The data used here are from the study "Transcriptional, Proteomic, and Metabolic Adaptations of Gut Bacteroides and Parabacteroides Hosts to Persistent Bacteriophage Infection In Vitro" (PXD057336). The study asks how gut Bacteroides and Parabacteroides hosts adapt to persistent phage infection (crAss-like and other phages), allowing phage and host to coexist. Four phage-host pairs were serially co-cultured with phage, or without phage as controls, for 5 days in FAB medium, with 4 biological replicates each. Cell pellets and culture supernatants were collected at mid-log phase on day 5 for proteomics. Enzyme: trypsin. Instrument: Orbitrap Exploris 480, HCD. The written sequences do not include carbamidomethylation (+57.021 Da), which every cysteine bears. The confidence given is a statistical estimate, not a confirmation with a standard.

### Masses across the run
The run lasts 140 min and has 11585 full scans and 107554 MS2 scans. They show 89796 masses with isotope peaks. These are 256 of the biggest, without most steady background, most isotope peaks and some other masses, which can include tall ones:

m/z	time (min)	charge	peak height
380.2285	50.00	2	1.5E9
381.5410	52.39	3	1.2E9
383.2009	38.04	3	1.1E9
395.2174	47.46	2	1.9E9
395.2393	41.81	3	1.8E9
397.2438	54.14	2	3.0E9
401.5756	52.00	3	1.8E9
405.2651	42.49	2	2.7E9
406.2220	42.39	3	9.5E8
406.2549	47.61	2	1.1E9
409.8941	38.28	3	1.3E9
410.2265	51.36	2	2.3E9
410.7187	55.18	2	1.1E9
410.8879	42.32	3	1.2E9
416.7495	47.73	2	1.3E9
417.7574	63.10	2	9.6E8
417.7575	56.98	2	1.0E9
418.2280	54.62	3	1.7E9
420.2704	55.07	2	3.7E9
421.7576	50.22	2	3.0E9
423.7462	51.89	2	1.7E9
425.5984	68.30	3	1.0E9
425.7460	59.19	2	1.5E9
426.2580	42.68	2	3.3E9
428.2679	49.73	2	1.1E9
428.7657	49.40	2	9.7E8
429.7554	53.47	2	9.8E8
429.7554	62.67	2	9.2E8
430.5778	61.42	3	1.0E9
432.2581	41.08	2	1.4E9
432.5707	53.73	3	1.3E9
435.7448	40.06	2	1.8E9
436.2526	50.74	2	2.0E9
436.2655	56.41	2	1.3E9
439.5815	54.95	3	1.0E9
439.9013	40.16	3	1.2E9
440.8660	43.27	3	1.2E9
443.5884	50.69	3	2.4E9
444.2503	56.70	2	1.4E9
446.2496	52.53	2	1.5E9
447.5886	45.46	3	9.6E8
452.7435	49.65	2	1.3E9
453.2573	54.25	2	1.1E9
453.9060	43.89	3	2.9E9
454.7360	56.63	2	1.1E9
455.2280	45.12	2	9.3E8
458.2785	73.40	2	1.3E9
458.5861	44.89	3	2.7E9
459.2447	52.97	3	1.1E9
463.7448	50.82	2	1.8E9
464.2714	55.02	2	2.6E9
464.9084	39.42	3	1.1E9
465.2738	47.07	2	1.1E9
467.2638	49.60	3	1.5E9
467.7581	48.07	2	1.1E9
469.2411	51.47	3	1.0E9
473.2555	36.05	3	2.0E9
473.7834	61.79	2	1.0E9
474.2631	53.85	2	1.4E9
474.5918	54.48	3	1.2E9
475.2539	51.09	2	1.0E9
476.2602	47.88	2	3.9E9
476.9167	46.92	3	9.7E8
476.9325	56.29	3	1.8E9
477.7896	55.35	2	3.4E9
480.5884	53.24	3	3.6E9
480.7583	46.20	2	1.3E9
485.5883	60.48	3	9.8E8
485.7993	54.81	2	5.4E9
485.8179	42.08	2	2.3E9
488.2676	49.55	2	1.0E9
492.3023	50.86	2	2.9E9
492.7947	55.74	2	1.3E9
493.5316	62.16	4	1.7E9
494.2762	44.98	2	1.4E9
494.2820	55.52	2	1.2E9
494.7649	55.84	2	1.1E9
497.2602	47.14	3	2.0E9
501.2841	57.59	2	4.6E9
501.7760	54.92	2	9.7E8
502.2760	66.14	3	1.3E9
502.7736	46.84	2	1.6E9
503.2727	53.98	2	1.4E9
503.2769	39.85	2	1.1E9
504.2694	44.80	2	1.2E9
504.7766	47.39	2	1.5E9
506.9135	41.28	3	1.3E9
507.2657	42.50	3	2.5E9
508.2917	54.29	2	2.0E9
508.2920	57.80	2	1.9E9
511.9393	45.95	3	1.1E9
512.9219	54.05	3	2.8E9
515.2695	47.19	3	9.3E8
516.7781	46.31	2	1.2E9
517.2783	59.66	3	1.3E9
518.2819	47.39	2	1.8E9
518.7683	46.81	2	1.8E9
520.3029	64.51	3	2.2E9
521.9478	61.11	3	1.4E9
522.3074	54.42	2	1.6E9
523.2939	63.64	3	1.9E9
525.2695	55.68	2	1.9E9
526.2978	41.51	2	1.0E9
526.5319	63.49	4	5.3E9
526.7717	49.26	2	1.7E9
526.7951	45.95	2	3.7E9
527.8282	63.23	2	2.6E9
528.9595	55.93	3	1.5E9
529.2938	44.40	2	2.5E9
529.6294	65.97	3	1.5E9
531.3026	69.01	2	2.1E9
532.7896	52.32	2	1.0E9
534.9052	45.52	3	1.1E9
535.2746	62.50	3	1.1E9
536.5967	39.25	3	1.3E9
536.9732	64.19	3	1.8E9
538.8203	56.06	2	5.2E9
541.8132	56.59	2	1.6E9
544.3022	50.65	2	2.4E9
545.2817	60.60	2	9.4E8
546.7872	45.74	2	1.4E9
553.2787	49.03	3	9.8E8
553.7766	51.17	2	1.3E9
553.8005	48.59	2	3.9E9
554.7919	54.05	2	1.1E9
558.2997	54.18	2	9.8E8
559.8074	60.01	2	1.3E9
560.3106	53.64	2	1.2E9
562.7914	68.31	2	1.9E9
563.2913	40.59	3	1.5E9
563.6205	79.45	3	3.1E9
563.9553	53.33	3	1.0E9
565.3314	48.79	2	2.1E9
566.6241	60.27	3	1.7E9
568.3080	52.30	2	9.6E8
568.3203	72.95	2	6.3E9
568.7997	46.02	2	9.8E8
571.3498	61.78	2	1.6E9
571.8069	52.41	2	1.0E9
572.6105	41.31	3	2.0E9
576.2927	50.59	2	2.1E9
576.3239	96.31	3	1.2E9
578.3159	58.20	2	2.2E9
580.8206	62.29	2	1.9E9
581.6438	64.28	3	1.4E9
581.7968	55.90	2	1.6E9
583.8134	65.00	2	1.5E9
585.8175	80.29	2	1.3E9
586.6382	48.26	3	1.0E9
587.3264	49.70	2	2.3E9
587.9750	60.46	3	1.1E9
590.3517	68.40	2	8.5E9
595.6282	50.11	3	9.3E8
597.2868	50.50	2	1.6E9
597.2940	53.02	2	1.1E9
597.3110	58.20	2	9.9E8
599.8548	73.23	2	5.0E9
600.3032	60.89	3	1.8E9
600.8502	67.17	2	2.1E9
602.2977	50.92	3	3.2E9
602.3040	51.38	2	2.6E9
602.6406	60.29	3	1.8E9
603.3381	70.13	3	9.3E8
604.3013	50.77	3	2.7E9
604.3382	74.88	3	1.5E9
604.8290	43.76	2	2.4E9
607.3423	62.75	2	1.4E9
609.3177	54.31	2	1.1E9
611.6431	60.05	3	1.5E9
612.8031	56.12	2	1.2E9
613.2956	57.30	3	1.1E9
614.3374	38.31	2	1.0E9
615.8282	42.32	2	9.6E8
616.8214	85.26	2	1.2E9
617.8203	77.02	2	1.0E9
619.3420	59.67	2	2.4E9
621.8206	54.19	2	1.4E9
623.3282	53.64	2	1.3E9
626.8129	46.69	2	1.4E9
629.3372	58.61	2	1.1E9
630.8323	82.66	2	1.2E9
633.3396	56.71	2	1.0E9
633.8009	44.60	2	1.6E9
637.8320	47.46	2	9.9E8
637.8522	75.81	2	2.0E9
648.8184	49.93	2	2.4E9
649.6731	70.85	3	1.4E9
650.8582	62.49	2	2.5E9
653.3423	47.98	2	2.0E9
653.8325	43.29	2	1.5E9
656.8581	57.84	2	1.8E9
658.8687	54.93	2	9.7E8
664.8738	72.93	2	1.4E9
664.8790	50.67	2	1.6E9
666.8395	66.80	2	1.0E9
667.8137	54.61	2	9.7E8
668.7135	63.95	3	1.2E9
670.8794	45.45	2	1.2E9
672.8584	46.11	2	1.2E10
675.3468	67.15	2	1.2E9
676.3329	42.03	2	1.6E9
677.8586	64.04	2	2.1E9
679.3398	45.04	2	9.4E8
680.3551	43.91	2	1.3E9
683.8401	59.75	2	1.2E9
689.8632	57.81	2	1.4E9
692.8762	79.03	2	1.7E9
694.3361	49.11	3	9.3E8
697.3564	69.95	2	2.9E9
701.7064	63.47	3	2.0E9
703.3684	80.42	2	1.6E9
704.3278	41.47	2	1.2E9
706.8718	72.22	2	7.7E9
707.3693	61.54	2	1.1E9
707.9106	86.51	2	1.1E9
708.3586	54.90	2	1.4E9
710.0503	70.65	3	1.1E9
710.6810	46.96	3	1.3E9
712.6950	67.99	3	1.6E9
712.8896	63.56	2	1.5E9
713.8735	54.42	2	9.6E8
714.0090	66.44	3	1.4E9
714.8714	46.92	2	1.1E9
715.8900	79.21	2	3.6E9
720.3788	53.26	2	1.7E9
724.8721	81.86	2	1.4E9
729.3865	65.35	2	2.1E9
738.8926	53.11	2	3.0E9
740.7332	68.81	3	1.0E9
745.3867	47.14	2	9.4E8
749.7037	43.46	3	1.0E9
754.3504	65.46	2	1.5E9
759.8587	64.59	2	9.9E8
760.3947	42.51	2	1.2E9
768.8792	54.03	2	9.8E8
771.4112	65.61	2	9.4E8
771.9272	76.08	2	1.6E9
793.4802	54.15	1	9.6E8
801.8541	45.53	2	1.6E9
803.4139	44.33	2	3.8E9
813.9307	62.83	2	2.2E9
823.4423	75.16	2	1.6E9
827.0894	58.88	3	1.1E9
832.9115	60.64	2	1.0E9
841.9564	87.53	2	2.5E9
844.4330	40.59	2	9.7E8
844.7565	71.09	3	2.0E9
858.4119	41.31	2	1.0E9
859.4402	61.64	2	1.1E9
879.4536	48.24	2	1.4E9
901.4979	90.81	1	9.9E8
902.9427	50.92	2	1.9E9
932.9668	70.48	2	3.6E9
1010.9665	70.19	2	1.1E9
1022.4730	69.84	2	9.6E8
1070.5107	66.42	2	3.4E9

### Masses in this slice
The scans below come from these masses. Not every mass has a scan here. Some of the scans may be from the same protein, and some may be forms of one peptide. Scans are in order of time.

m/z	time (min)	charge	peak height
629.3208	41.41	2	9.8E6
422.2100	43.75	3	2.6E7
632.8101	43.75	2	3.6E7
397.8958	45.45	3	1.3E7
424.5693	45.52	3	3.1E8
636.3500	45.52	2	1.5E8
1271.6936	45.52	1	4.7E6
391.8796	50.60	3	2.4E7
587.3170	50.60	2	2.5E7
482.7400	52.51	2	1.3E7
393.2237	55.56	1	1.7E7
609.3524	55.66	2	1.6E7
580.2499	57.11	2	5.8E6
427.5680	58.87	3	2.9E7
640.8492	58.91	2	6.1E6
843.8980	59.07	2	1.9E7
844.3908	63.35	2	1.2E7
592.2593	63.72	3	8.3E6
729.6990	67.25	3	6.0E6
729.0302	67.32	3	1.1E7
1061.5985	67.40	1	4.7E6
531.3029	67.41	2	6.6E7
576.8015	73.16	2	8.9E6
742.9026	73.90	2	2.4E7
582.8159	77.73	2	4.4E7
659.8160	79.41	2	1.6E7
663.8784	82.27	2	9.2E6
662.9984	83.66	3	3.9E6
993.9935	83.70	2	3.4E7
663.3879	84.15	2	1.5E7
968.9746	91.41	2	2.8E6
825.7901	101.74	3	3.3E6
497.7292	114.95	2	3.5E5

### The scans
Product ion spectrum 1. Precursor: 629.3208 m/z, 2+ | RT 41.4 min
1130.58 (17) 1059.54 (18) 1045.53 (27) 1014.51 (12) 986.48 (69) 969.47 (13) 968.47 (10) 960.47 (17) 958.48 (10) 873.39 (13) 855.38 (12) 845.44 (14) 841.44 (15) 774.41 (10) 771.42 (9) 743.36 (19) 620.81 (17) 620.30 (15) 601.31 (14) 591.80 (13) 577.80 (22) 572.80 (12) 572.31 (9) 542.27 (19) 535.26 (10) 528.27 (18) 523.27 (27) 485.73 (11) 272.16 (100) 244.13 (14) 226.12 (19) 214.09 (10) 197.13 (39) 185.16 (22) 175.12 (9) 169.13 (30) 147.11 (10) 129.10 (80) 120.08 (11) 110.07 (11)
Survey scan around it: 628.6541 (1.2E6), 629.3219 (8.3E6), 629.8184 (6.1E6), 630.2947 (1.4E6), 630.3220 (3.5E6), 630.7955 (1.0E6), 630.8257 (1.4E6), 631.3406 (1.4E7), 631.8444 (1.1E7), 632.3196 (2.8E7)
Candidate sequences:
1) DKNEEKEIPVG - confident
Interpreted peaks: 272.16 y3; 771.42 y7; 1014.51 y9; 244.13 b2; 873.39 b7; 986.48 b8; 542.27 b9++; 591.80 b10++; 226.12 b2-H2O; 855.38 b7-H2O; 968.47 b8-H2O; 958.48 a8; 620.81 p-NH3++

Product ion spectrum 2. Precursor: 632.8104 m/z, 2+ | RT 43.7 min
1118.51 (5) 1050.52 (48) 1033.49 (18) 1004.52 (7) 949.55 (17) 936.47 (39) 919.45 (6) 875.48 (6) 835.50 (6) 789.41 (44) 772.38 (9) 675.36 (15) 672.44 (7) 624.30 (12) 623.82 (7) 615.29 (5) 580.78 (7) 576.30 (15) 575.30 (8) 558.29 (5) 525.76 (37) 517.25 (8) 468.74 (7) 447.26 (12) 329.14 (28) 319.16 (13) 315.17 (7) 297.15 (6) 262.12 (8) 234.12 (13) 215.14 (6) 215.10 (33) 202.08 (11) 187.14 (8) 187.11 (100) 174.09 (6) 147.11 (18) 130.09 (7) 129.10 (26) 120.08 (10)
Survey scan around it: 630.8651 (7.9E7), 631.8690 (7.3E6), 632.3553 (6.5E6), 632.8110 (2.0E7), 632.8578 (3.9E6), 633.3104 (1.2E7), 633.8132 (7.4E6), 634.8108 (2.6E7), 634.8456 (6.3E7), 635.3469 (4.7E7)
Candidate sequences:
1) DVNFNVEKGDK - confident
Interpreted peaks: 147.11 y1; 319.16 y3; 447.26 y4; 576.30 y5; 675.36 y6; 789.41 y7; 936.47 y8; 468.74 y8++; 1050.52 y9; 525.76 y9++; 575.30 y10++; 215.10 b2; 329.14 b3; 1118.51 b10; 129.10 y1-H2O; 130.09 y1-NH3; 558.29 y5-H2O; 772.38 y7-NH3; 919.45 y8-NH3; 1033.49 y9-NH3; 517.25 y9-NH3++; 187.11 a2; 624.30 p-NH3++; 234.12 internal NF-CO; 262.12 internal NF; 297.15 internal EKG-H2O; 315.17 internal EKG; 120.08 immonium F

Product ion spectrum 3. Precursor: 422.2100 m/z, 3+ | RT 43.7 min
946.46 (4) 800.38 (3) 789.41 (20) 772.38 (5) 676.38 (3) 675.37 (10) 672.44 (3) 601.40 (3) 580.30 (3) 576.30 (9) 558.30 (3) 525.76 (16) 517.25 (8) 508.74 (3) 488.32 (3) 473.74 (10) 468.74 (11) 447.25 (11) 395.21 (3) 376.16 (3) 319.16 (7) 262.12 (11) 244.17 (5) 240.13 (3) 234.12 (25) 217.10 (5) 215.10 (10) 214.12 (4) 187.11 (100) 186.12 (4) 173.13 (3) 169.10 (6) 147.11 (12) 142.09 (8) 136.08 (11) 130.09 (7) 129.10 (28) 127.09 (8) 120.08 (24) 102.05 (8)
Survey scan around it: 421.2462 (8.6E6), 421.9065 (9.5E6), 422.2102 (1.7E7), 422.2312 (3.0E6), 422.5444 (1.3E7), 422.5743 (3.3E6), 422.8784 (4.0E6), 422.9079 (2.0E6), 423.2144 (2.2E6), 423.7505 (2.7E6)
The same neutral mass as scan 2, at another charge and at about the same time. The peaks in common include that scan's y1, y3, y4, y5, y6, y7, y8++ and y9++.
Candidate sequences:
1) DVNFNVEKGDK - confident
Interpreted peaks: 147.11 y1; 319.16 y3; 447.25 y4; 576.30 y5; 675.37 y6; 789.41 y7; 395.21 y7++; 468.74 y8++; 525.76 y9++; 215.10 b2; 946.46 b8; 473.74 b8++; 129.10 y1-H2O; 130.09 y1-NH3; 772.38 y7-NH3; 517.25 y9-NH3++; 187.11 a2; 186.12 internal KG; 214.12 internal VN; 234.12 internal NF-CO; 262.12 internal NF; 376.16 internal NFN; 102.05 immonium E; 120.08 immonium F

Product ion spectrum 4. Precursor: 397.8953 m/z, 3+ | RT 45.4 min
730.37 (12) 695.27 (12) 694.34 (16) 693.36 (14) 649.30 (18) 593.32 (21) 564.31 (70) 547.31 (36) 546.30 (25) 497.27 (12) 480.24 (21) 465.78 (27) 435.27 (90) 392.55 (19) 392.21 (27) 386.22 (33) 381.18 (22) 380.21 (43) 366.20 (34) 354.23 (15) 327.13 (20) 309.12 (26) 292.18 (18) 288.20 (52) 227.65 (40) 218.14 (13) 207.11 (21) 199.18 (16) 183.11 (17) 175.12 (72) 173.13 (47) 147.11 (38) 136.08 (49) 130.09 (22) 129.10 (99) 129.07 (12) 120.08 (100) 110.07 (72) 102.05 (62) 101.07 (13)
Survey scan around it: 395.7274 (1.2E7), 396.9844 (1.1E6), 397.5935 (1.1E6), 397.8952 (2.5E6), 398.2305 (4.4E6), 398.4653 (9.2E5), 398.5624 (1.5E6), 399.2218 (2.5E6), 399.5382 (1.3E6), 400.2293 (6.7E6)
Candidate sequences:
1) KKELEEFIR - confident
Interpreted peaks: 175.12 y1; 288.20 y2; 435.27 y3; 218.14 y3++; 564.31 y4; 693.36 y5; 129.10 b2++; 546.30 y4-H2O; 102.05 immonium E; 120.08 immonium F

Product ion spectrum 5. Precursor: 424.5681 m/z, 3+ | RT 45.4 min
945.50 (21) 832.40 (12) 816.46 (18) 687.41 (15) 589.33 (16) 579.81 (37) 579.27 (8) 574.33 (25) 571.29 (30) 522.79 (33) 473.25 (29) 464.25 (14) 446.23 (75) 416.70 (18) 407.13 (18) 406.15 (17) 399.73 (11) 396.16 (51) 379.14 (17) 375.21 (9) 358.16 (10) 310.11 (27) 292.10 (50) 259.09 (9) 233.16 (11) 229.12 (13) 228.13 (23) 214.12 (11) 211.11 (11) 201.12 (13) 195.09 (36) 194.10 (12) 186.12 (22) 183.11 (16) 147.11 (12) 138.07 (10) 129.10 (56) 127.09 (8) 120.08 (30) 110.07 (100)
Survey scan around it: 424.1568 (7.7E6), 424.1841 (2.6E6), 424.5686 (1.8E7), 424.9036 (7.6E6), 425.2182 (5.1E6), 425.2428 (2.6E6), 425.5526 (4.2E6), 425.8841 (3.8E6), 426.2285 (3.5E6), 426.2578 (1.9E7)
Candidate sequences:
1) LNVEEIKPSSR - confident
Interpreted peaks: 446.23 y4; 574.33 y5; 687.41 y6; 816.46 y7; 945.50 y8; 473.25 y8++; 522.79 y9++; 579.81 y10++; 228.13 b2; 399.73 y7-H2O++; 464.25 y8-H2O++; 571.29 y10-NH3++; 211.11 b2-NH3; 358.16 internal VEE

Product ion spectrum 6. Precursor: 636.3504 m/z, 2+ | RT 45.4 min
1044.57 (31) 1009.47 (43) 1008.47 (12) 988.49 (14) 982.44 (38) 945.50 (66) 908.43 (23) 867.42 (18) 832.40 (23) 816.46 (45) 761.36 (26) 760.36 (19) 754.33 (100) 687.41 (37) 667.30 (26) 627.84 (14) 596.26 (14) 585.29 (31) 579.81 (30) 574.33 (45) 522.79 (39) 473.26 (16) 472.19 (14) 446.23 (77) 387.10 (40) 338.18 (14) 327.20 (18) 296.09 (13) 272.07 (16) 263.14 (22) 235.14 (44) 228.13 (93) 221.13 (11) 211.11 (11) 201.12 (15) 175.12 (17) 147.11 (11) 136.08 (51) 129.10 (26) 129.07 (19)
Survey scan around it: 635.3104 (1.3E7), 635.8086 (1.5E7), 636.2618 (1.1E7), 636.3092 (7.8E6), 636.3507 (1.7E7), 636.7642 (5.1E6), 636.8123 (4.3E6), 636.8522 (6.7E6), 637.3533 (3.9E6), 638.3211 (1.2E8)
Same neutral mass as scan 5, in a different charge state and at about the same time. Recurring here: that scan's y4, y5, y6, y7, y8, y8++, y9++ and y10++.
Candidate sequences:
1) LNVEEIKPSSR - confident
Interpreted peaks: 175.12 y1; 446.23 y4; 574.33 y5; 687.41 y6; 816.46 y7; 945.50 y8; 473.26 y8++; 1044.57 y9; 522.79 y9++; 579.81 y10++; 228.13 b2; 327.20 b3; 585.29 b5; 211.11 b2-NH3; 627.84 p-NH3++
Looks chimeric with: ECDISAEEYR, 2+, precursor 636.26. Ions: 338.18 y2; 596.26 y4; 667.30 y5; 754.33 y6; 867.42 y7; 982.44 y8

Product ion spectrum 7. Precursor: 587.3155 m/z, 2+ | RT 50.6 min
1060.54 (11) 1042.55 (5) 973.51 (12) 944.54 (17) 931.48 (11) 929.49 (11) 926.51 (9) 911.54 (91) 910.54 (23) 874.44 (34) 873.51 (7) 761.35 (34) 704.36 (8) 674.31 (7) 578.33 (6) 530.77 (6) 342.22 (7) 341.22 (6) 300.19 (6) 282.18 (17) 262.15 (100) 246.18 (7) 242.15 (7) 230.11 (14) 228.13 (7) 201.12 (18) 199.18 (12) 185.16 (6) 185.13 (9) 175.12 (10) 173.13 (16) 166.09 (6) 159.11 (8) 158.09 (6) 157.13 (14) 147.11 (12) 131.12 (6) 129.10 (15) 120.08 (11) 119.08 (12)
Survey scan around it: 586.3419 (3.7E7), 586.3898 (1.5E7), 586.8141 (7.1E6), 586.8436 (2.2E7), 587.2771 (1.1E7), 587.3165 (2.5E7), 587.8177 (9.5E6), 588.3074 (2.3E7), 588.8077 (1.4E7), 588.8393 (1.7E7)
Candidate sequences:
1) LSVLSQDHFK - confident
Interpreted peaks: 147.11 y1; 761.35 y6; 874.44 y7; 973.51 y8; 1060.54 y9; 530.77 y9++; 201.12 b2; 300.19 b3; 129.10 y1-H2O; 282.18 b3-H2O; 173.13 a2; 120.08 immonium F

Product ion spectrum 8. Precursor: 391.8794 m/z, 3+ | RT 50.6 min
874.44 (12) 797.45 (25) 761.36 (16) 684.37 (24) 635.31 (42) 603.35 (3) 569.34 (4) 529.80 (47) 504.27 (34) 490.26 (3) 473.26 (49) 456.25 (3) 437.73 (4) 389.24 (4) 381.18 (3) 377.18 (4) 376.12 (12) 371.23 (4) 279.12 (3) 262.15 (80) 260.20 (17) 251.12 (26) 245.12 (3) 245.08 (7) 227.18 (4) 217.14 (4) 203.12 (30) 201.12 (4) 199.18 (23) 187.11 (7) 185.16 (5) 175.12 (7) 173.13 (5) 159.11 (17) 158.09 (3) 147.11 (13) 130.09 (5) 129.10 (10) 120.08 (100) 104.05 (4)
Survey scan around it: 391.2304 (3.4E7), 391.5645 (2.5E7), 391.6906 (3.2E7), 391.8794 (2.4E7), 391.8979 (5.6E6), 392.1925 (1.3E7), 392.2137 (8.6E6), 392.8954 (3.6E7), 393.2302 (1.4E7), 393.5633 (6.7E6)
The same neutral mass as scan 7, at another charge and at about the same time. Shared peaks include scan 7's b2, y1, y6 and y7.
Candidate sequences:
1) LSVLSQDHFK - probable
Interpreted peaks: 147.11 y1; 761.36 y6; 381.18 y6++; 874.44 y7; 437.73 y7++; 201.12 b2; 129.10 y1-H2O; 130.09 y1-NH3; 173.13 a2; 120.08 immonium F

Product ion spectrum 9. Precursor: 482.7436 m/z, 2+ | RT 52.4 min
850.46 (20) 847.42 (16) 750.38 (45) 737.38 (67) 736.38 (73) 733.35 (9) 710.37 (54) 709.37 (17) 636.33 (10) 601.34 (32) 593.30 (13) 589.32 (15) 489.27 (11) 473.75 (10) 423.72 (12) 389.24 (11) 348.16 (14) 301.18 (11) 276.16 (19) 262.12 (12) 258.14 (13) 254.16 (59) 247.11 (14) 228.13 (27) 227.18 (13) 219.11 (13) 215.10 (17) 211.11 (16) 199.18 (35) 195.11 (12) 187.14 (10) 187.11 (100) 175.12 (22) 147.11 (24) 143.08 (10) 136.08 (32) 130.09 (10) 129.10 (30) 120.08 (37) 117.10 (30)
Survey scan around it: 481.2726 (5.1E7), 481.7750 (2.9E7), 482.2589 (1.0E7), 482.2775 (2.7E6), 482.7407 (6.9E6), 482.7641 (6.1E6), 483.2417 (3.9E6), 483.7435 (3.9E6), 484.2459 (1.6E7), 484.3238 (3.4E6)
Relative to scan 2, this peptide measures about 300.13 Da lighter. Recurring here: scan 2's b2 and y1. Shifted by that mass: scan 2's y5 to 276.16 (y2 here), y7 to 489.27 (y4 here), y8 to 636.33 (y5 here), y9 to 750.38 (y6 here).
Candidate sequences:
1) DVNFNVEK - probable
Interpreted peaks: 147.11 y1; 276.16 y2; 489.27 y4; 636.33 y5; 750.38 y6; 215.10 b2; 129.10 y1-H2O; 130.09 y1-NH3; 258.14 y2-H2O; 733.35 y6-NH3; 187.11 a2; 120.08 immonium F

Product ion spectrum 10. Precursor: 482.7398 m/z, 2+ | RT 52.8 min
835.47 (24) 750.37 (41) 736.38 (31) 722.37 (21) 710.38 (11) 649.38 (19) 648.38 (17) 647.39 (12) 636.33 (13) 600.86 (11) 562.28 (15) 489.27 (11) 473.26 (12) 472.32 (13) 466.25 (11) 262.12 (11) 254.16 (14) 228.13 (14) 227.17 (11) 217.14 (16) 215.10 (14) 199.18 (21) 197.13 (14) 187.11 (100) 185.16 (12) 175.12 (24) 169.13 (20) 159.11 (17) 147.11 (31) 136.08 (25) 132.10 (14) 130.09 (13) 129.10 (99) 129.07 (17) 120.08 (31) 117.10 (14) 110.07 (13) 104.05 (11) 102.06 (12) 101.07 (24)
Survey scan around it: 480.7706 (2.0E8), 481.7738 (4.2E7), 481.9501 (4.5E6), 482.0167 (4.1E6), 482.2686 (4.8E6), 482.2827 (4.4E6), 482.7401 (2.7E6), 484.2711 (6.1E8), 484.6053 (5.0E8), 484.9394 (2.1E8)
The same precursor as scan 9 and at about the same time. Recurring here: scan 9's b2, y1, y4, y5 and y6.
Candidate sequences:
1) DVNFNVEK - confident
Interpreted peaks: 147.11 y1; 489.27 y4; 636.33 y5; 750.37 y6; 215.10 b2; 129.10 y1-H2O; 130.09 y1-NH3; 187.11 a2; 102.06 immonium E; 120.08 immonium F

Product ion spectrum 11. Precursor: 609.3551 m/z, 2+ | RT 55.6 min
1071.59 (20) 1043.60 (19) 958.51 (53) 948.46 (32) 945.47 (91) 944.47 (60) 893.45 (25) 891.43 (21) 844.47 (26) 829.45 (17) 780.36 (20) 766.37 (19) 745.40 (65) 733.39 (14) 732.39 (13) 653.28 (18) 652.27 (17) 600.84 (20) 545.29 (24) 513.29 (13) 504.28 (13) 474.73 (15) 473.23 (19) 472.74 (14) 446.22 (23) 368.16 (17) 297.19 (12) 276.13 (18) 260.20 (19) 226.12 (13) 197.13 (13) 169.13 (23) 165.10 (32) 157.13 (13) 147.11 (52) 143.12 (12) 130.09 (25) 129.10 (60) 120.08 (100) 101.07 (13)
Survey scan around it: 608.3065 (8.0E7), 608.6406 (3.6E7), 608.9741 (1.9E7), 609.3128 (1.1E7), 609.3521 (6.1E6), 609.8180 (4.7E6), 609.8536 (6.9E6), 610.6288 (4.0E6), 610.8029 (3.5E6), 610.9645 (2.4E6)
Candidate sequences:
1) RVLFNDVNLK - probable
Interpreted peaks: 147.11 y1; 260.20 y2; 745.40 b6; 844.47 b7; 958.51 b8; 1071.59 b9; 129.10 y1-H2O; 130.09 y1-NH3; 1043.60 a9; 600.84 p-NH3++; 120.08 immonium F

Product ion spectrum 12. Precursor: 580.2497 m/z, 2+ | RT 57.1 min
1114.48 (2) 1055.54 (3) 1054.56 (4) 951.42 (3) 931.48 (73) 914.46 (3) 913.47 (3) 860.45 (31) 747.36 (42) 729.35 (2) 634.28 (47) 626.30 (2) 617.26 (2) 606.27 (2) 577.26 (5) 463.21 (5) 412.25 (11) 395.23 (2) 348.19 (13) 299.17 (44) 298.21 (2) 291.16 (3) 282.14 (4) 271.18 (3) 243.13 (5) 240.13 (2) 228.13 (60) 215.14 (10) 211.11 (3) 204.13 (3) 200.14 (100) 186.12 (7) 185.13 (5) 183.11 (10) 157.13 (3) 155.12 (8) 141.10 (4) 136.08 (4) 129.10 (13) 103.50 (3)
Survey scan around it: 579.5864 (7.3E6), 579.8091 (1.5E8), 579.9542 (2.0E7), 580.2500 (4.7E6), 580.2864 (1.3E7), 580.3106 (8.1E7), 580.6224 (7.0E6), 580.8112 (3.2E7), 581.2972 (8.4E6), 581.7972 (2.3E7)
Candidate sequences: none found
A peptide near this m/z would explain some peaks: NIALLGNDGSGK, 2+, precursor 579.81. Ions: 204.13 y2; 228.13 b2; 291.16 y3; 299.17 b3; 348.19 y4; 412.25 b4; 463.21 y5; 577.26 y6; 634.28 y7; 747.36 y8; 860.45 y9; 931.48 y10

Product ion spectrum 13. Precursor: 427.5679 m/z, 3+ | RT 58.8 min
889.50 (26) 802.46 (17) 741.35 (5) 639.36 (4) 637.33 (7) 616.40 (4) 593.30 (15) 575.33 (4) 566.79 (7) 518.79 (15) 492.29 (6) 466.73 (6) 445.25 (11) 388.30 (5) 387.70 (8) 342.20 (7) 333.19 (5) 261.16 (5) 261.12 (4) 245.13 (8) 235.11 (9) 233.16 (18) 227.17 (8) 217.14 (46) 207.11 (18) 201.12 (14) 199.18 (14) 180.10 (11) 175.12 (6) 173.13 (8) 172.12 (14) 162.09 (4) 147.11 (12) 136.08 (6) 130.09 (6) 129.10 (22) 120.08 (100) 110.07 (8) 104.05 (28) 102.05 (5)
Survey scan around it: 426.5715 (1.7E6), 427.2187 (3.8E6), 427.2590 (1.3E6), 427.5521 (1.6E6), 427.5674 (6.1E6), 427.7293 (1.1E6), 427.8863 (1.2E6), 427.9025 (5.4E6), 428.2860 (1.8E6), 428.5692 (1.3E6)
Candidate sequences:
1) MLFSGEEVLKK - confident
Interpreted peaks: 147.11 y1; 388.30 y3; 616.40 y5; 802.46 y7; 889.50 y8; 445.25 y8++; 518.79 y9++; 575.33 y10++; 245.13 b2; 129.10 y1-H2O; 130.09 y1-NH3; 217.14 a2; 207.11 internal FS-CO; 233.16 internal LF-CO; 235.11 internal FS; 261.16 internal LF; 342.20 internal EVL; 102.05 immonium E; 104.05 immonium M; 120.08 immonium F

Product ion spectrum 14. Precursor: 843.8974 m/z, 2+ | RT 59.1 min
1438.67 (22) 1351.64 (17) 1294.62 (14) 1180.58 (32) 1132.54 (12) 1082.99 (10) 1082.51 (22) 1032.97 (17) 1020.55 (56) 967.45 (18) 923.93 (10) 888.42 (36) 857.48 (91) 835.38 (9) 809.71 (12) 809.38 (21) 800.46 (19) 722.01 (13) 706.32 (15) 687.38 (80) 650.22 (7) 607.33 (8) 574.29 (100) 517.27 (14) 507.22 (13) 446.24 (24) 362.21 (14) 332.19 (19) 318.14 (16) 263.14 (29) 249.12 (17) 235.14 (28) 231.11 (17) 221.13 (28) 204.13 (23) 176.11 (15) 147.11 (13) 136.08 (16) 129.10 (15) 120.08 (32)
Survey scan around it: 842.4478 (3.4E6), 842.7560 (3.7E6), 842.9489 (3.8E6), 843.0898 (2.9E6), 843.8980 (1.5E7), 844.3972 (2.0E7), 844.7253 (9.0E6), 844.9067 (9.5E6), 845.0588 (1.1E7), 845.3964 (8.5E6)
Candidate sequences:
1) FTSGNCYGIIGANGAGK - confident
Interpreted peaks: 147.11 y1; 204.13 y2; 332.19 y4; 446.24 y5; 517.27 y6; 574.29 y7; 687.38 y8; 800.46 y9; 857.48 y10; 1020.55 y11; 1180.58 y12; 1294.62 y13; 1351.64 y14; 1438.67 y15; 249.12 b2; 507.22 b5; 129.10 y1-H2O; 231.11 b2-H2O; 318.14 b3-H2O; 650.22 b6-NH3; 221.13 a2; 835.38 p-NH3++; 120.08 immonium F; 136.08 immonium Y

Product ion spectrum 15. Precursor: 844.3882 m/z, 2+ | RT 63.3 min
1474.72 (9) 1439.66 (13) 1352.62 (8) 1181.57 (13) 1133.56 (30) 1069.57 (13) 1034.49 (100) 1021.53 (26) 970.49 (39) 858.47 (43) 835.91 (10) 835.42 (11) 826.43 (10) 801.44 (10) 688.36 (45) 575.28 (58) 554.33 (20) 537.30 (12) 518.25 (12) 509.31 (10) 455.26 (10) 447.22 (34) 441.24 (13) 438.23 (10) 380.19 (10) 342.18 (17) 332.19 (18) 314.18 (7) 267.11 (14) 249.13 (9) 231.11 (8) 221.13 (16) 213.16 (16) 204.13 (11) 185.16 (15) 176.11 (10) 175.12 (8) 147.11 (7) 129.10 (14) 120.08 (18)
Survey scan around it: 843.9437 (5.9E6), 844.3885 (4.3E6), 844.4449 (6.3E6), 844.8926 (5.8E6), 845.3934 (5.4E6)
Against scan 14, this peptide measures about 0.98 Da heavier. Recurring here: scan 14's b2, y1, y2 and y4. Shifted by that mass: scan 14's y5 to 447.22, y6 to 518.25, y7 to 575.28, y8 to 688.36, y9 to 801.44.
Candidate sequences:
1) FTSGNCYGIIGAN[+0.9840]GAGK - confident
Interpreted peaks: 147.11 y1; 204.13 y2; 332.19 y4; 447.22 y5; 518.25 y6; 575.28 y7; 688.36 y8; 801.44 y9; 858.47 y10; 1021.53 y11; 1181.57 y12; 1352.62 y14; 1439.66 y15; 249.13 b2; 129.10 y1-H2O; 314.18 y4-H2O; 231.11 b2-H2O; 221.13 a2; 120.08 immonium F

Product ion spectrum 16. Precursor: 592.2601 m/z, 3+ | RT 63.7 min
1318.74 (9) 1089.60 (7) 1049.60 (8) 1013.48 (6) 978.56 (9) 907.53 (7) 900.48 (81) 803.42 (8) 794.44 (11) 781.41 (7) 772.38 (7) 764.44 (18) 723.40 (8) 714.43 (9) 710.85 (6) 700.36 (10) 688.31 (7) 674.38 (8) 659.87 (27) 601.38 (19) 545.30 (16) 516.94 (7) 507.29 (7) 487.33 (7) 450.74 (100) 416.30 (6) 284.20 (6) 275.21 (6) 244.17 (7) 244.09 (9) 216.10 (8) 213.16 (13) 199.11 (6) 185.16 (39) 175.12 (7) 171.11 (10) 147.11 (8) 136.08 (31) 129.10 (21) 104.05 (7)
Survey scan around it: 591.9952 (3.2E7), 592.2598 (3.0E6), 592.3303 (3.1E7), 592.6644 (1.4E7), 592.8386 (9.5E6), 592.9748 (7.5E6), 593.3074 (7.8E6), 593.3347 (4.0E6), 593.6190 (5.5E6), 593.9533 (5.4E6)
Candidate sequences:
1) MMEYDEYITSDHIK - possible
Interpreted peaks: 147.11 y1; 700.36 y6; 129.10 y1-H2O; 104.05 immonium M; 136.08 immonium Y

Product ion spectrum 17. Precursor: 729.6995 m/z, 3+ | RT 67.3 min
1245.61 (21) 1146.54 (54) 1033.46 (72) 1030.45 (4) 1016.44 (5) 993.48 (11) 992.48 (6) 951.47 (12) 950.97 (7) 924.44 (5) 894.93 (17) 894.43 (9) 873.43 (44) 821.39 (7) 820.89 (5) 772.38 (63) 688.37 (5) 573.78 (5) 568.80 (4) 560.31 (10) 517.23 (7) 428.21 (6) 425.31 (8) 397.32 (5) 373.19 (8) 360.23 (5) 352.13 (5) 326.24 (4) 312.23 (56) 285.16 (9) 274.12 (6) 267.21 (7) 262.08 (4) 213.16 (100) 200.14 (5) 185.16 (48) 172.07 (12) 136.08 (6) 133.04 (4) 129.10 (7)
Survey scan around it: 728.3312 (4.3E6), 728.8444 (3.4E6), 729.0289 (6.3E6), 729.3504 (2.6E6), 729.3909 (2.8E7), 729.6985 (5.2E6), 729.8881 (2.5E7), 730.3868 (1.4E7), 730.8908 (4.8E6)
Candidate sequences:
1) GNILFSSHDHEFIQTVANR as its M+2 isotope - probable
Interpreted peaks: 688.37 y6; 820.89 y14++; 894.43 y15++; 950.97 y16++; 172.07 b2; 285.16 b3; 821.39 y14++ iso1; 894.93 y15++ iso1; 951.47 y16++ iso1

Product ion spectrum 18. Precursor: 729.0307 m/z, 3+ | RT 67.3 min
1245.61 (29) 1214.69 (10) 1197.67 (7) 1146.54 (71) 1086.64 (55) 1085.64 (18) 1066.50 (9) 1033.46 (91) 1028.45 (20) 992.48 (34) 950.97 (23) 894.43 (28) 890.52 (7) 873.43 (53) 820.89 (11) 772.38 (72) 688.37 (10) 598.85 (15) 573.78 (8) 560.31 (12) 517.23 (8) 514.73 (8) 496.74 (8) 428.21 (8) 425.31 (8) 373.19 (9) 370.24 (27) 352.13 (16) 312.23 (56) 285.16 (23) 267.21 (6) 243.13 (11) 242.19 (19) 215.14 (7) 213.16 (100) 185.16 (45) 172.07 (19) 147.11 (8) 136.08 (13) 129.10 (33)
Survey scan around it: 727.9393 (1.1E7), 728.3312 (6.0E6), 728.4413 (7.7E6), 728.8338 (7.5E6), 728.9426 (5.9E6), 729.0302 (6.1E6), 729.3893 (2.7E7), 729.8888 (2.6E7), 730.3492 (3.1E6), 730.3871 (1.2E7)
Candidate sequences:
1) GNILFSSHDHEFIQTVANR - probable
Interpreted peaks: 560.31 y5; 688.37 y6; 820.89 y14++; 894.43 y15++; 950.97 y16++; 172.07 b2; 285.16 b3
Looks chimeric with: VLVLCTPDAEAAAK, 2+, precursor 729.39. Ions: 147.11 y1; 213.16 b2; 312.23 b3; 425.31 b4; 772.38 y8; 873.43 y9; 1033.46 y10; 1146.54 y11; 1245.61 y12

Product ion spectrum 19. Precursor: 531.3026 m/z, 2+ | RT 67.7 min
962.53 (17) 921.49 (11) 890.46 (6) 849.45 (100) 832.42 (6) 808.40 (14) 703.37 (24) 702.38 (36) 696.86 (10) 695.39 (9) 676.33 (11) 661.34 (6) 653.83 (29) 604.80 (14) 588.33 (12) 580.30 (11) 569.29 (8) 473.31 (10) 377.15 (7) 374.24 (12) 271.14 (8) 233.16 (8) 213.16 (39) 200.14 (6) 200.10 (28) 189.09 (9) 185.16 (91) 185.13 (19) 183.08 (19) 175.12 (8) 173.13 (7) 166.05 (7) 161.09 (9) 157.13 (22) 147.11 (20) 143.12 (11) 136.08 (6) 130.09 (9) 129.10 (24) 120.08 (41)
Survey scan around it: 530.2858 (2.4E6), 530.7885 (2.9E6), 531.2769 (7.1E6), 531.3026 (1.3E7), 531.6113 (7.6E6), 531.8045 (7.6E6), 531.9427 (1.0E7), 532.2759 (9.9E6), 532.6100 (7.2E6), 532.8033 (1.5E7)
Candidate sequences:
1) VLFNDVNLK - confident
Interpreted peaks: 147.11 y1; 374.24 y3; 473.31 y4; 588.33 y5; 702.38 y6; 849.45 y7; 962.53 y8; 213.16 b2; 129.10 y1-H2O; 130.09 y1-NH3; 832.42 y7-NH3; 185.16 a2; 377.15 internal FND; 120.08 immonium F

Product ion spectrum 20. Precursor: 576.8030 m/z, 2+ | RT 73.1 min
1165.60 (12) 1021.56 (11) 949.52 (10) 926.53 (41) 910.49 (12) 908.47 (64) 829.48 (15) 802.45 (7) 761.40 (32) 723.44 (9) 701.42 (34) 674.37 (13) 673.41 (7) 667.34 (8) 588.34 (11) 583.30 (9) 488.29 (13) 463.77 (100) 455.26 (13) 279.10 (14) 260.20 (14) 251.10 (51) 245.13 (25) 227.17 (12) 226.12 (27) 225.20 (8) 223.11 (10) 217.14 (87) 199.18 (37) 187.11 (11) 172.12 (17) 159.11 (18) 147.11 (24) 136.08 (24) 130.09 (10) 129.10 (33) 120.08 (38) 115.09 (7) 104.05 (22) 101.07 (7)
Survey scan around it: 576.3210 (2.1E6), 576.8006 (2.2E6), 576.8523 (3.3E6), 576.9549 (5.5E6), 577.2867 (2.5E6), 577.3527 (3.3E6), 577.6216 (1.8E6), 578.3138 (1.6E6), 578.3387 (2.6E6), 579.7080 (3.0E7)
Against scan 13, the neutral mass is about 128.09 Da lighter. The peaks in common include that scan's b2 and y1. Moved by the same mass: that scan's y7 to 674.37 (y6 here), y8 to 761.40 (y7 here).
Candidate sequences:
1) MLFSGEEVLK - confident
Interpreted peaks: 147.11 y1; 260.20 y2; 674.37 y6; 761.40 y7; 908.47 y8; 1021.56 y9; 245.13 b2; 129.10 y1-H2O; 130.09 y1-NH3; 217.14 a2; 104.05 immonium M; 120.08 immonium F
Looks chimeric with: DYVSVSEFEGKPMLK, 3+, precursor 576.96. Ions: 279.10 b2; 488.29 y4; 673.41 y6; 802.45 y7; 949.52 y8; 1165.60 y10

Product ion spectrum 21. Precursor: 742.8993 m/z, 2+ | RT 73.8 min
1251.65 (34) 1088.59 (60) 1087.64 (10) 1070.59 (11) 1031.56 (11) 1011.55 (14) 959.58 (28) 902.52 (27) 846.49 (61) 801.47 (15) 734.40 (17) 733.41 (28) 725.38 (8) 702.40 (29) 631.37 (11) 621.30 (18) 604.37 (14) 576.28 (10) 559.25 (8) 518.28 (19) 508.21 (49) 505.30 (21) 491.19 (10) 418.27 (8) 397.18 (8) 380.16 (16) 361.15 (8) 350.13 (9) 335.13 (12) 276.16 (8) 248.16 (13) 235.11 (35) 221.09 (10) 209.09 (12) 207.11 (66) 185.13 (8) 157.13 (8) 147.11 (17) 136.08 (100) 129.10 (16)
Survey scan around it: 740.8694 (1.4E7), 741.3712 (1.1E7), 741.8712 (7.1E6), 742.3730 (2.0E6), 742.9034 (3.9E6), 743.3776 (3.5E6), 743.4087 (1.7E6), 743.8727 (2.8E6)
Candidate sequences:
1) EPGNQILEVSGLTK - confident
Interpreted peaks: 147.11 y1; 248.16 y2; 418.27 y4; 505.30 y5; 733.41 y7; 846.49 y8; 959.58 y9; 1087.64 y10; 129.10 y1-H2O; 209.09 b2-H2O; 380.16 b4-H2O; 508.21 b5-H2O; 621.30 b6-H2O; 397.18 internal PGNQ
Looks chimeric with: AYYGETVAILEEK, 2+, precursor 743.38. Ions: 235.11 b2; 276.16 y2; 518.28 y4; 631.37 y5; 702.40 y6; 801.47 y7; 902.52 y8; 1031.56 y9; 1088.59 y10; 1251.65 y11

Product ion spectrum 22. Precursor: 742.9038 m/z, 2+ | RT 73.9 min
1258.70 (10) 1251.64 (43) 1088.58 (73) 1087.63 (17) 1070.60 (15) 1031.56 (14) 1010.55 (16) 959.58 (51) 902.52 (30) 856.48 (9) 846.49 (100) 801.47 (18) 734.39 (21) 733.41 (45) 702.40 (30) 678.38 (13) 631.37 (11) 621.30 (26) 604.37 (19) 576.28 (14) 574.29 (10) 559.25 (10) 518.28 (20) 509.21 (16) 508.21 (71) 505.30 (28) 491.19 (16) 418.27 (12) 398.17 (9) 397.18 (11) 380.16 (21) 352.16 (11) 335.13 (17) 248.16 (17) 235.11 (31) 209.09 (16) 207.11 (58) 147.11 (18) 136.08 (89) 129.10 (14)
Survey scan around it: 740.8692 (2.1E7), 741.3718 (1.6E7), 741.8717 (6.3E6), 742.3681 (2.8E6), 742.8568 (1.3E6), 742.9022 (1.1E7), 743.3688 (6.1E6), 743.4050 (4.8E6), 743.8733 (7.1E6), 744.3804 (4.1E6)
The same precursor as scan 21 and at about the same time. Recurring here: scan 21's y1, y2, y4, y5, y7, y8, y9 and y10.
Candidate sequences:
1) EPGNQILEVSGLTK - confident
Interpreted peaks: 147.11 y1; 248.16 y2; 418.27 y4; 505.30 y5; 604.37 y6; 733.41 y7; 846.49 y8; 959.58 y9; 1087.63 y10; 1258.70 y12; 678.38 y13++; 398.17 b4; 129.10 y1-H2O; 1070.60 y10-NH3; 209.09 b2-H2O; 380.16 b4-H2O; 508.21 b5-H2O; 621.30 b6-H2O; 734.39 p-NH3++; 397.18 internal PGNQ
Looks chimeric with: AYYGETVAILEEK, 2+, precursor 743.38. Ions: 235.11 b2; 518.28 y4; 631.37 y5; 702.40 y6; 801.47 y7; 902.52 y8; 1031.56 y9; 1088.58 y10; 1251.64 y11

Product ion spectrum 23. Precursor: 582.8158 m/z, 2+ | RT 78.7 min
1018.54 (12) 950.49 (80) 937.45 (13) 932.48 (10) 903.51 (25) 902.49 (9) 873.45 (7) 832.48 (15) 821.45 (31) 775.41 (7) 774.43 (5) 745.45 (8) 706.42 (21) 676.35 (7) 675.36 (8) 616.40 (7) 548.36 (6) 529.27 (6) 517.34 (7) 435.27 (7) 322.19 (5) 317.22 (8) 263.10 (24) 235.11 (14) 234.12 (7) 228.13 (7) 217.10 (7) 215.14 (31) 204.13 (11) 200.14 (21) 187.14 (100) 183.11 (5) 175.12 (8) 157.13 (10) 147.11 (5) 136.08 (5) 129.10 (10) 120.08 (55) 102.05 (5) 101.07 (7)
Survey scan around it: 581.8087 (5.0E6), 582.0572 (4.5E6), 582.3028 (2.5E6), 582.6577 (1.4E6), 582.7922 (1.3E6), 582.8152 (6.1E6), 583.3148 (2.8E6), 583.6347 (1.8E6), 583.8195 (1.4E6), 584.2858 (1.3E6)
Candidate sequences:
1) TLEDGTILFR - confident
Interpreted peaks: 175.12 y1; 322.19 y2; 435.27 y3; 548.36 y4; 706.42 y6; 821.45 y7; 950.49 y8; 215.14 b2; 932.48 y8-H2O; 187.14 a2; 102.05 immonium E; 120.08 immonium F

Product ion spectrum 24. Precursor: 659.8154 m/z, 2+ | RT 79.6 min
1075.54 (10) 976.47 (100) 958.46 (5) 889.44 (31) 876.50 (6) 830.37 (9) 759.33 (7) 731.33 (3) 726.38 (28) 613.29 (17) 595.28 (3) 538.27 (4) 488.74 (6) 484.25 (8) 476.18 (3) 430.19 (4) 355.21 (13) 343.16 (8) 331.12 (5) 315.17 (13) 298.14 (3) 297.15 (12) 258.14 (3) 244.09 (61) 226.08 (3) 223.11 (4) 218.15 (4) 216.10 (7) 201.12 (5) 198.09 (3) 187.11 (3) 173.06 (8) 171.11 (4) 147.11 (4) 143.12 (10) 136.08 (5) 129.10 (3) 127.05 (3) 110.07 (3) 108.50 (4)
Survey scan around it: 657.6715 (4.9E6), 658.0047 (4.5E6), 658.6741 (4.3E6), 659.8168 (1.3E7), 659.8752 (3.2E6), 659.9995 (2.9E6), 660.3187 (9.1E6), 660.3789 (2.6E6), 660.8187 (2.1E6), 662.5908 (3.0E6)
Candidate sequences: not identified

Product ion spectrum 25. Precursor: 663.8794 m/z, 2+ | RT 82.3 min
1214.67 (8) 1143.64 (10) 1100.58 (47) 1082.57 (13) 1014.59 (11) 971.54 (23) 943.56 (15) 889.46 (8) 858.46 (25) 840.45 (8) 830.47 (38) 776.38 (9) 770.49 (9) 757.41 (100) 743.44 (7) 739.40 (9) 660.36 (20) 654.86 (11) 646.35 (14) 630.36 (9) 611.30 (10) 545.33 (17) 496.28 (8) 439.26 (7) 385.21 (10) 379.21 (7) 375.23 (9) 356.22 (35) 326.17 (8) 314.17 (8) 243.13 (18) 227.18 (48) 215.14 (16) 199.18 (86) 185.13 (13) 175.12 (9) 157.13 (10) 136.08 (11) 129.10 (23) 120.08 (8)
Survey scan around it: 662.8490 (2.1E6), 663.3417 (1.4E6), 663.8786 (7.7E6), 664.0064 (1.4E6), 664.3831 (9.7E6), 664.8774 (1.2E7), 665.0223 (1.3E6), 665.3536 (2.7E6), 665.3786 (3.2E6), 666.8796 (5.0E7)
Candidate sequences:
1) IIELTPN[+0.9840]GIIDK - confident
Interpreted peaks: 545.33 y5; 660.36 y6; 757.41 y7; 379.21 y7++; 858.46 y8; 971.54 y9; 1100.58 y10; 227.18 b2; 356.22 b3; 129.10 y1-H2O; 739.40 y7-H2O; 840.45 y8-H2O; 1082.57 y10-H2O; 199.18 a2; 215.14 internal LT; 243.13 internal IE; 496.28 internal PN[+0.9840]GII; 611.30 internal PN[+0.9840]GIID

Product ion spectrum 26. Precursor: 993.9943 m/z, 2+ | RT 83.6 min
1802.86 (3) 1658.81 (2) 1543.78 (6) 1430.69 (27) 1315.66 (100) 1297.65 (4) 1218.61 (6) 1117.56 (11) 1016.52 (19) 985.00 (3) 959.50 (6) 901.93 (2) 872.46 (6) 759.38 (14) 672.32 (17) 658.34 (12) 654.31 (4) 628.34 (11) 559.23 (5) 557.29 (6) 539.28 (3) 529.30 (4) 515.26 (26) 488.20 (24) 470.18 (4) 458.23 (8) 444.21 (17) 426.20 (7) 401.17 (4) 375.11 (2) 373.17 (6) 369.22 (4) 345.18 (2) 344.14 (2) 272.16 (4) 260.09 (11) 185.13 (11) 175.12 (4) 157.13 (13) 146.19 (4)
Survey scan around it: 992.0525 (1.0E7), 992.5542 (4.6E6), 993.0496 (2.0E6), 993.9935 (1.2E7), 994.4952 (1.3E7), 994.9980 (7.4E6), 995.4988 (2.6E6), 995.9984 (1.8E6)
Candidate sequences:
1) AISGDLDPTTGSIMLGPGER - confident
Interpreted peaks: 175.12 y1; 458.23 y4; 515.26 y5; 628.34 y6; 759.38 y7; 872.46 y8; 959.50 y9; 1016.52 y10; 1117.56 y11; 1218.61 y12; 1315.66 y13; 658.34 y13++; 1430.69 y14; 1543.78 y15; 1658.81 y16; 1802.86 y18; 901.93 y18++; 185.13 b2; 272.16 b3; 444.21 b5; 557.29 b6; 672.32 b7; 1297.65 y13-H2O; 426.20 b5-H2O; 539.28 b6-H2O; 654.31 b7-H2O; 157.13 a2; 529.30 a6; 260.09 internal SGD; 344.14 internal DLD; 373.17 internal ISGD; 401.17 internal GDLD

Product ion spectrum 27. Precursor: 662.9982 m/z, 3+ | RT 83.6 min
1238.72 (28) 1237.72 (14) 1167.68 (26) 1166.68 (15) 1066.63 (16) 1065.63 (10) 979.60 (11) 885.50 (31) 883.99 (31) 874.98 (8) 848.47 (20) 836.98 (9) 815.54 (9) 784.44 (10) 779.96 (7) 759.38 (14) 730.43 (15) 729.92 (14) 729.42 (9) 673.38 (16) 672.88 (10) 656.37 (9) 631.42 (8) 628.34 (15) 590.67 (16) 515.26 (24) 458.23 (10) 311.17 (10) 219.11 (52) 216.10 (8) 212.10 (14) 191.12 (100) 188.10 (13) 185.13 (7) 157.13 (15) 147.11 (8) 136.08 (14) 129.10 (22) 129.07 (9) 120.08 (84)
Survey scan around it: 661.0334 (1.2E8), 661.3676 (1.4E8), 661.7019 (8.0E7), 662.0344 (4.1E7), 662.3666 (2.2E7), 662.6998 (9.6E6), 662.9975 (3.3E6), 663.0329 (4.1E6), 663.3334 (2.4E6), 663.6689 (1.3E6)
The same neutral mass as scan 26, in a different charge state and at about the same time. Shared peaks include that scan's b2, y4, y5, y6 and y7.
Candidate sequences:
1) AISGDLDPTTGSIMLGPGER - probable
Interpreted peaks: 458.23 y4; 515.26 y5; 628.34 y6; 759.38 y7; 185.13 b2; 311.17 b4-H2O; 157.13 a2

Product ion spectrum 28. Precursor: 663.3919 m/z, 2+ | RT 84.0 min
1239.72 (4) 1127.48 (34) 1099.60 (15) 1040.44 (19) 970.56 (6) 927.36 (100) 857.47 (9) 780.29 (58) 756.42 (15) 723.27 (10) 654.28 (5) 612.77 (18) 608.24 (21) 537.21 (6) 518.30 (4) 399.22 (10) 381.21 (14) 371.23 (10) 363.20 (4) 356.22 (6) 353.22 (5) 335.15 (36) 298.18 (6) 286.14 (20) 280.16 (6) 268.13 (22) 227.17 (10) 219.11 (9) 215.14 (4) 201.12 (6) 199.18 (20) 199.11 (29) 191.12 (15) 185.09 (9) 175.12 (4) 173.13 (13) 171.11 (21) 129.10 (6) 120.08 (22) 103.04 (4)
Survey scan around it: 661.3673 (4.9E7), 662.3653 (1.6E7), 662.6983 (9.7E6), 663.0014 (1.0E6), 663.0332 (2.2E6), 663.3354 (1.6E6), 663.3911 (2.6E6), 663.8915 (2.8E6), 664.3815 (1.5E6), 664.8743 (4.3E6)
Compared with scan 25, the neutral mass is about 0.98 Da lighter. The peaks in common include that scan's b2 and b3. Moved by the same mass: that scan's y7 to 756.42, y8 to 857.47, y9 to 970.56, y10 to 1099.60.
Candidate sequences:
1) IIELTPNGIIDK - probable
Interpreted peaks: 756.42 y7; 857.47 y8; 970.56 y9; 1099.60 y10; 227.17 b2; 356.22 b3; 129.10 y1-H2O; 199.18 a2

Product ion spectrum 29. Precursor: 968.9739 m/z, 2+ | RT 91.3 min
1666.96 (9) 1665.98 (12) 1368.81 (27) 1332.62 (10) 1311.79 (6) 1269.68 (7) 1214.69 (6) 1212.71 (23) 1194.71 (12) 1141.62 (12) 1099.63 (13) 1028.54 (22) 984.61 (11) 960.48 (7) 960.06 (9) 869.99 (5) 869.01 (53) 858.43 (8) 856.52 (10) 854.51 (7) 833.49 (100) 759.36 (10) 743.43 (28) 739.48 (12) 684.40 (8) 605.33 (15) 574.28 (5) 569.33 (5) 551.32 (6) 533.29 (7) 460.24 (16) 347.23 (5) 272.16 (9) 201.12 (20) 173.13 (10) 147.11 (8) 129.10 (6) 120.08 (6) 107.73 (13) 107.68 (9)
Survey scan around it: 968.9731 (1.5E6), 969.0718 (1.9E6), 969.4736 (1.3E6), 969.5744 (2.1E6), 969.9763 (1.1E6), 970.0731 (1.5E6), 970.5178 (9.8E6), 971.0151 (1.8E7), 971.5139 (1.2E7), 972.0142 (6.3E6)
Candidate sequences:
1) NSFDGFQLGLVNANPDTK - probable
Interpreted peaks: 147.11 y1; 460.24 y4; 574.28 y5; 759.36 y7; 858.43 y8; 1028.54 y10; 1141.62 y11; 1269.68 y12; 129.10 y1-H2O; 120.08 immonium F
Looks chimeric with: TVAPSLGVLDKLPIGETVK, 2+, precursor 969.07. Ions: 201.12 b2; 272.16 b3; 347.23 y3; 533.29 y5; 569.33 b6; 743.43 y7; 856.52 y8; 984.61 y9; 1099.63 y10; 1194.71 b12; 1212.71 y11; 1311.79 y12; 1368.81 y13; 1665.98 y16

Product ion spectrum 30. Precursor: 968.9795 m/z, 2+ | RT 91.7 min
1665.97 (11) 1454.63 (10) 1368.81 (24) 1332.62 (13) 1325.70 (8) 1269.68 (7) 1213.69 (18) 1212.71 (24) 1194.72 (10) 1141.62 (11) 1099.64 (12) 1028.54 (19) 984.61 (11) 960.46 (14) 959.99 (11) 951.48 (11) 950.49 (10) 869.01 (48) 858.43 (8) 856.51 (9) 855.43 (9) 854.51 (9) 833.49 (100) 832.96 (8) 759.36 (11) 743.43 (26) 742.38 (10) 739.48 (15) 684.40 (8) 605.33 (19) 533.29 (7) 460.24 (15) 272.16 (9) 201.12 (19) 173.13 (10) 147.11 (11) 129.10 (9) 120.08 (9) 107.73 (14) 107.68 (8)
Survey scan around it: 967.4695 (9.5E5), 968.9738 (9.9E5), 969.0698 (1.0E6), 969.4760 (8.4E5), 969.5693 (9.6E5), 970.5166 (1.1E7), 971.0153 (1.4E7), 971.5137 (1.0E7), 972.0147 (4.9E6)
The same precursor as scan 29 and at about the same time. Recurring here: scan 29's y1, y4, y7, y8, y10, y11 and y12.
Candidate sequences:
1) NSFDGFQLGLVNANPDTK - probable
Interpreted peaks: 147.11 y1; 460.24 y4; 759.36 y7; 858.43 y8; 1028.54 y10; 1141.62 y11; 1269.68 y12; 129.10 y1-H2O; 960.46 p-NH3++; 120.08 immonium F
Looks chimeric with: TVAPSLGVLDKLPIGETVK, 2+, precursor 969.07. Ions: 201.12 b2; 272.16 b3; 533.29 y5; 743.43 y7; 856.51 y8; 984.61 y9; 1099.64 y10; 1368.81 y13; 1665.97 y16

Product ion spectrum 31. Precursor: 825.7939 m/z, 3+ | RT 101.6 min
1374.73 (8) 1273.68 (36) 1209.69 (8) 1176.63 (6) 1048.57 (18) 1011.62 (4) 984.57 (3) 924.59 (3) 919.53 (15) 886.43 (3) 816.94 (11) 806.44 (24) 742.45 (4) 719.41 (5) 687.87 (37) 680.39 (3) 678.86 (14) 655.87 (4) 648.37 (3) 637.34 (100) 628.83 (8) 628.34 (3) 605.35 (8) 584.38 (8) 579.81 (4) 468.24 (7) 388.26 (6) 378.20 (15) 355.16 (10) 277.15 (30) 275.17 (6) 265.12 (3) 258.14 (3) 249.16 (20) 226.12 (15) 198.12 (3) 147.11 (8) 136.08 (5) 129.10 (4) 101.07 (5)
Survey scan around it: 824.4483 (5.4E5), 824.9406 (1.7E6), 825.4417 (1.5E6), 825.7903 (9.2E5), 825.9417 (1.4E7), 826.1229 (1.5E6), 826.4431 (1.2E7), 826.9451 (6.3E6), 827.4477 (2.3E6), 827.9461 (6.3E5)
Candidate sequences: no reliable match
A peptide near this m/z would explain some peaks: LYTPQEISAM[+15.9949]ILQK, 2+, precursor 825.94. Ions: 147.11 y1; 275.17 y2; 277.15 b2; 378.20 b3; 388.26 y3; 648.37 y5; 719.41 y6; 806.44 y7; 919.53 y8; 1048.57 y9; 1176.63 y10; 1273.68 y11; 1374.73 y12

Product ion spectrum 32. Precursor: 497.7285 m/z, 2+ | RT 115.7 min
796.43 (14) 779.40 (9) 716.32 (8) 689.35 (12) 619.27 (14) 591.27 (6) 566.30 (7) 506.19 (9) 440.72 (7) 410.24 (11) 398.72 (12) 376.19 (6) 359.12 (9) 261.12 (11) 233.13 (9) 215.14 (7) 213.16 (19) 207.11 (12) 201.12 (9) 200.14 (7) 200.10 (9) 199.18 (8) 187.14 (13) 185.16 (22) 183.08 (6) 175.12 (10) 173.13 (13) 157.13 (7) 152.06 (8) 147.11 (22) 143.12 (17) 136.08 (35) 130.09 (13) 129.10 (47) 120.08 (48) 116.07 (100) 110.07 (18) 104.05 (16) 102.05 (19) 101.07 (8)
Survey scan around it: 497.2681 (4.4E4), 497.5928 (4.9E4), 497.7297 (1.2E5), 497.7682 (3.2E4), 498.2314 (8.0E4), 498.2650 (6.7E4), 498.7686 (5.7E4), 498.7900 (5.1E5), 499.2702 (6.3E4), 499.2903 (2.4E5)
Candidate sequences: unknown

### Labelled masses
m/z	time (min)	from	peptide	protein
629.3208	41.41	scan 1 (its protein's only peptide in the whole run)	DKNEEKEIPVG	HdeD family acid-resistance protein (A0A3E4KNR4) (rests on one peptide)
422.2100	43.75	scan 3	DVNFNVEKGDK	Probable ATP-binding protein YbiT (A0A6N2RS07)
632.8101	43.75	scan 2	DVNFNVEKGDK	Probable ATP-binding protein YbiT (A0A6N2RS07)
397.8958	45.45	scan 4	KKELEEFIR	Probable ATP-binding protein YbiT (A0A6N2RS07)
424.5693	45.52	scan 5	LNVEEIKPSSR	Probable ATP-binding protein YbiT (A0A6N2RS07)
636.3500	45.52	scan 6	LNVEEIKPSSR	Probable ATP-binding protein YbiT (A0A6N2RS07)
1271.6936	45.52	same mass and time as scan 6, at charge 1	LNVEEIKPSSR	Probable ATP-binding protein YbiT (A0A6N2RS07)
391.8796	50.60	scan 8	LSVLSQDHFK	Probable ATP-binding protein YbiT (A0A6N2RS07)
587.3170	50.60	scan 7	LSVLSQDHFK	Probable ATP-binding protein YbiT (A0A6N2RS07)
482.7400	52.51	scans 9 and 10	DVNFNVEK	Probable ATP-binding protein YbiT (A0A6N2RS07)
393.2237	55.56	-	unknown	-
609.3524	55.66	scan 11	RVLFNDVNLK	Probable ATP-binding protein YbiT (A0A6N2RS07)
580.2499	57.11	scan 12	unknown	-
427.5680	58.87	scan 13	MLFSGEEVLKK	Probable ATP-binding protein YbiT (A0A6N2RS07)
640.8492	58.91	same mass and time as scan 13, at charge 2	MLFSGEEVLKK	Probable ATP-binding protein YbiT (A0A6N2RS07)
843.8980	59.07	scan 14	FTSGNCYGIIGANGAGK	Probable ATP-binding protein YbiT (A0A6N2RS07)
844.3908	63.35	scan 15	FTSGNCYGIIGAN[+0.9840]GAGK	Probable ATP-binding protein YbiT (A0A6N2RS07)
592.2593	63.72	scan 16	MMEYDEYITSDHIK (uncertain)	Probable ATP-binding protein YbiT (A0A6N2RS07), if the peptide is right
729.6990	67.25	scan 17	GNILFSSHDHEFIQTVANR as its M+2 isotope	Probable ATP-binding protein YbiT (A0A6N2RS07)
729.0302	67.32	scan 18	GNILFSSHDHEFIQTVANR	Probable ATP-binding protein YbiT (A0A6N2RS07)
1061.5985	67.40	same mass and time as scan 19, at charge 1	VLFNDVNLK	Probable ATP-binding protein YbiT (A0A6N2RS07)
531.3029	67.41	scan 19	VLFNDVNLK	Probable ATP-binding protein YbiT (A0A6N2RS07)
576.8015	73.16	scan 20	MLFSGEEVLK	Probable ATP-binding protein YbiT (A0A6N2RS07)
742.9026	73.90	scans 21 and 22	EPGNQILEVSGLTK	Probable ATP-binding protein YbiT (A0A6N2RS07)
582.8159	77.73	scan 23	TLEDGTILFR	Probable ATP-binding protein YbiT (A0A6N2RS07)
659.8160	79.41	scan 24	unknown	-
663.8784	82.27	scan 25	IIELTPN[+0.9840]GIIDK	Probable ATP-binding protein YbiT (A0A6N2RS07)
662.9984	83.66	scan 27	AISGDLDPTTGSIMLGPGER	Probable ATP-binding protein YbiT (A0A6N2RS07)
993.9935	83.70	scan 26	AISGDLDPTTGSIMLGPGER	Probable ATP-binding protein YbiT (A0A6N2RS07)
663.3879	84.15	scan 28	IIELTPNGIIDK	Probable ATP-binding protein YbiT (A0A6N2RS07)
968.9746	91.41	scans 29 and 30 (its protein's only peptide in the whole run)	NSFDGFQLGLVNANPDTK	Uncharacterized protein (A0A414LKU8) (rests on one peptide)
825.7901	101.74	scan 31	unknown	-
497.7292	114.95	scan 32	unknown	-

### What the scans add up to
- Scans 2, 3, 4, 5, 6, 7, 8, 9, 10, 11, 13, 14, 15, 17, 18, 19, 20, 21, 22, 23, 25, 26, 27 and 28: 15 peptides of Probable ATP-binding protein YbiT (yheS_2, A0A6N2RS07, Bacteroides intestinalis). These scans cover residues 14-40, 46-75, 262-270, 292-302, 314-348, 424-434 and 485-515 of its 538 residues. Scan 16 may belong here too.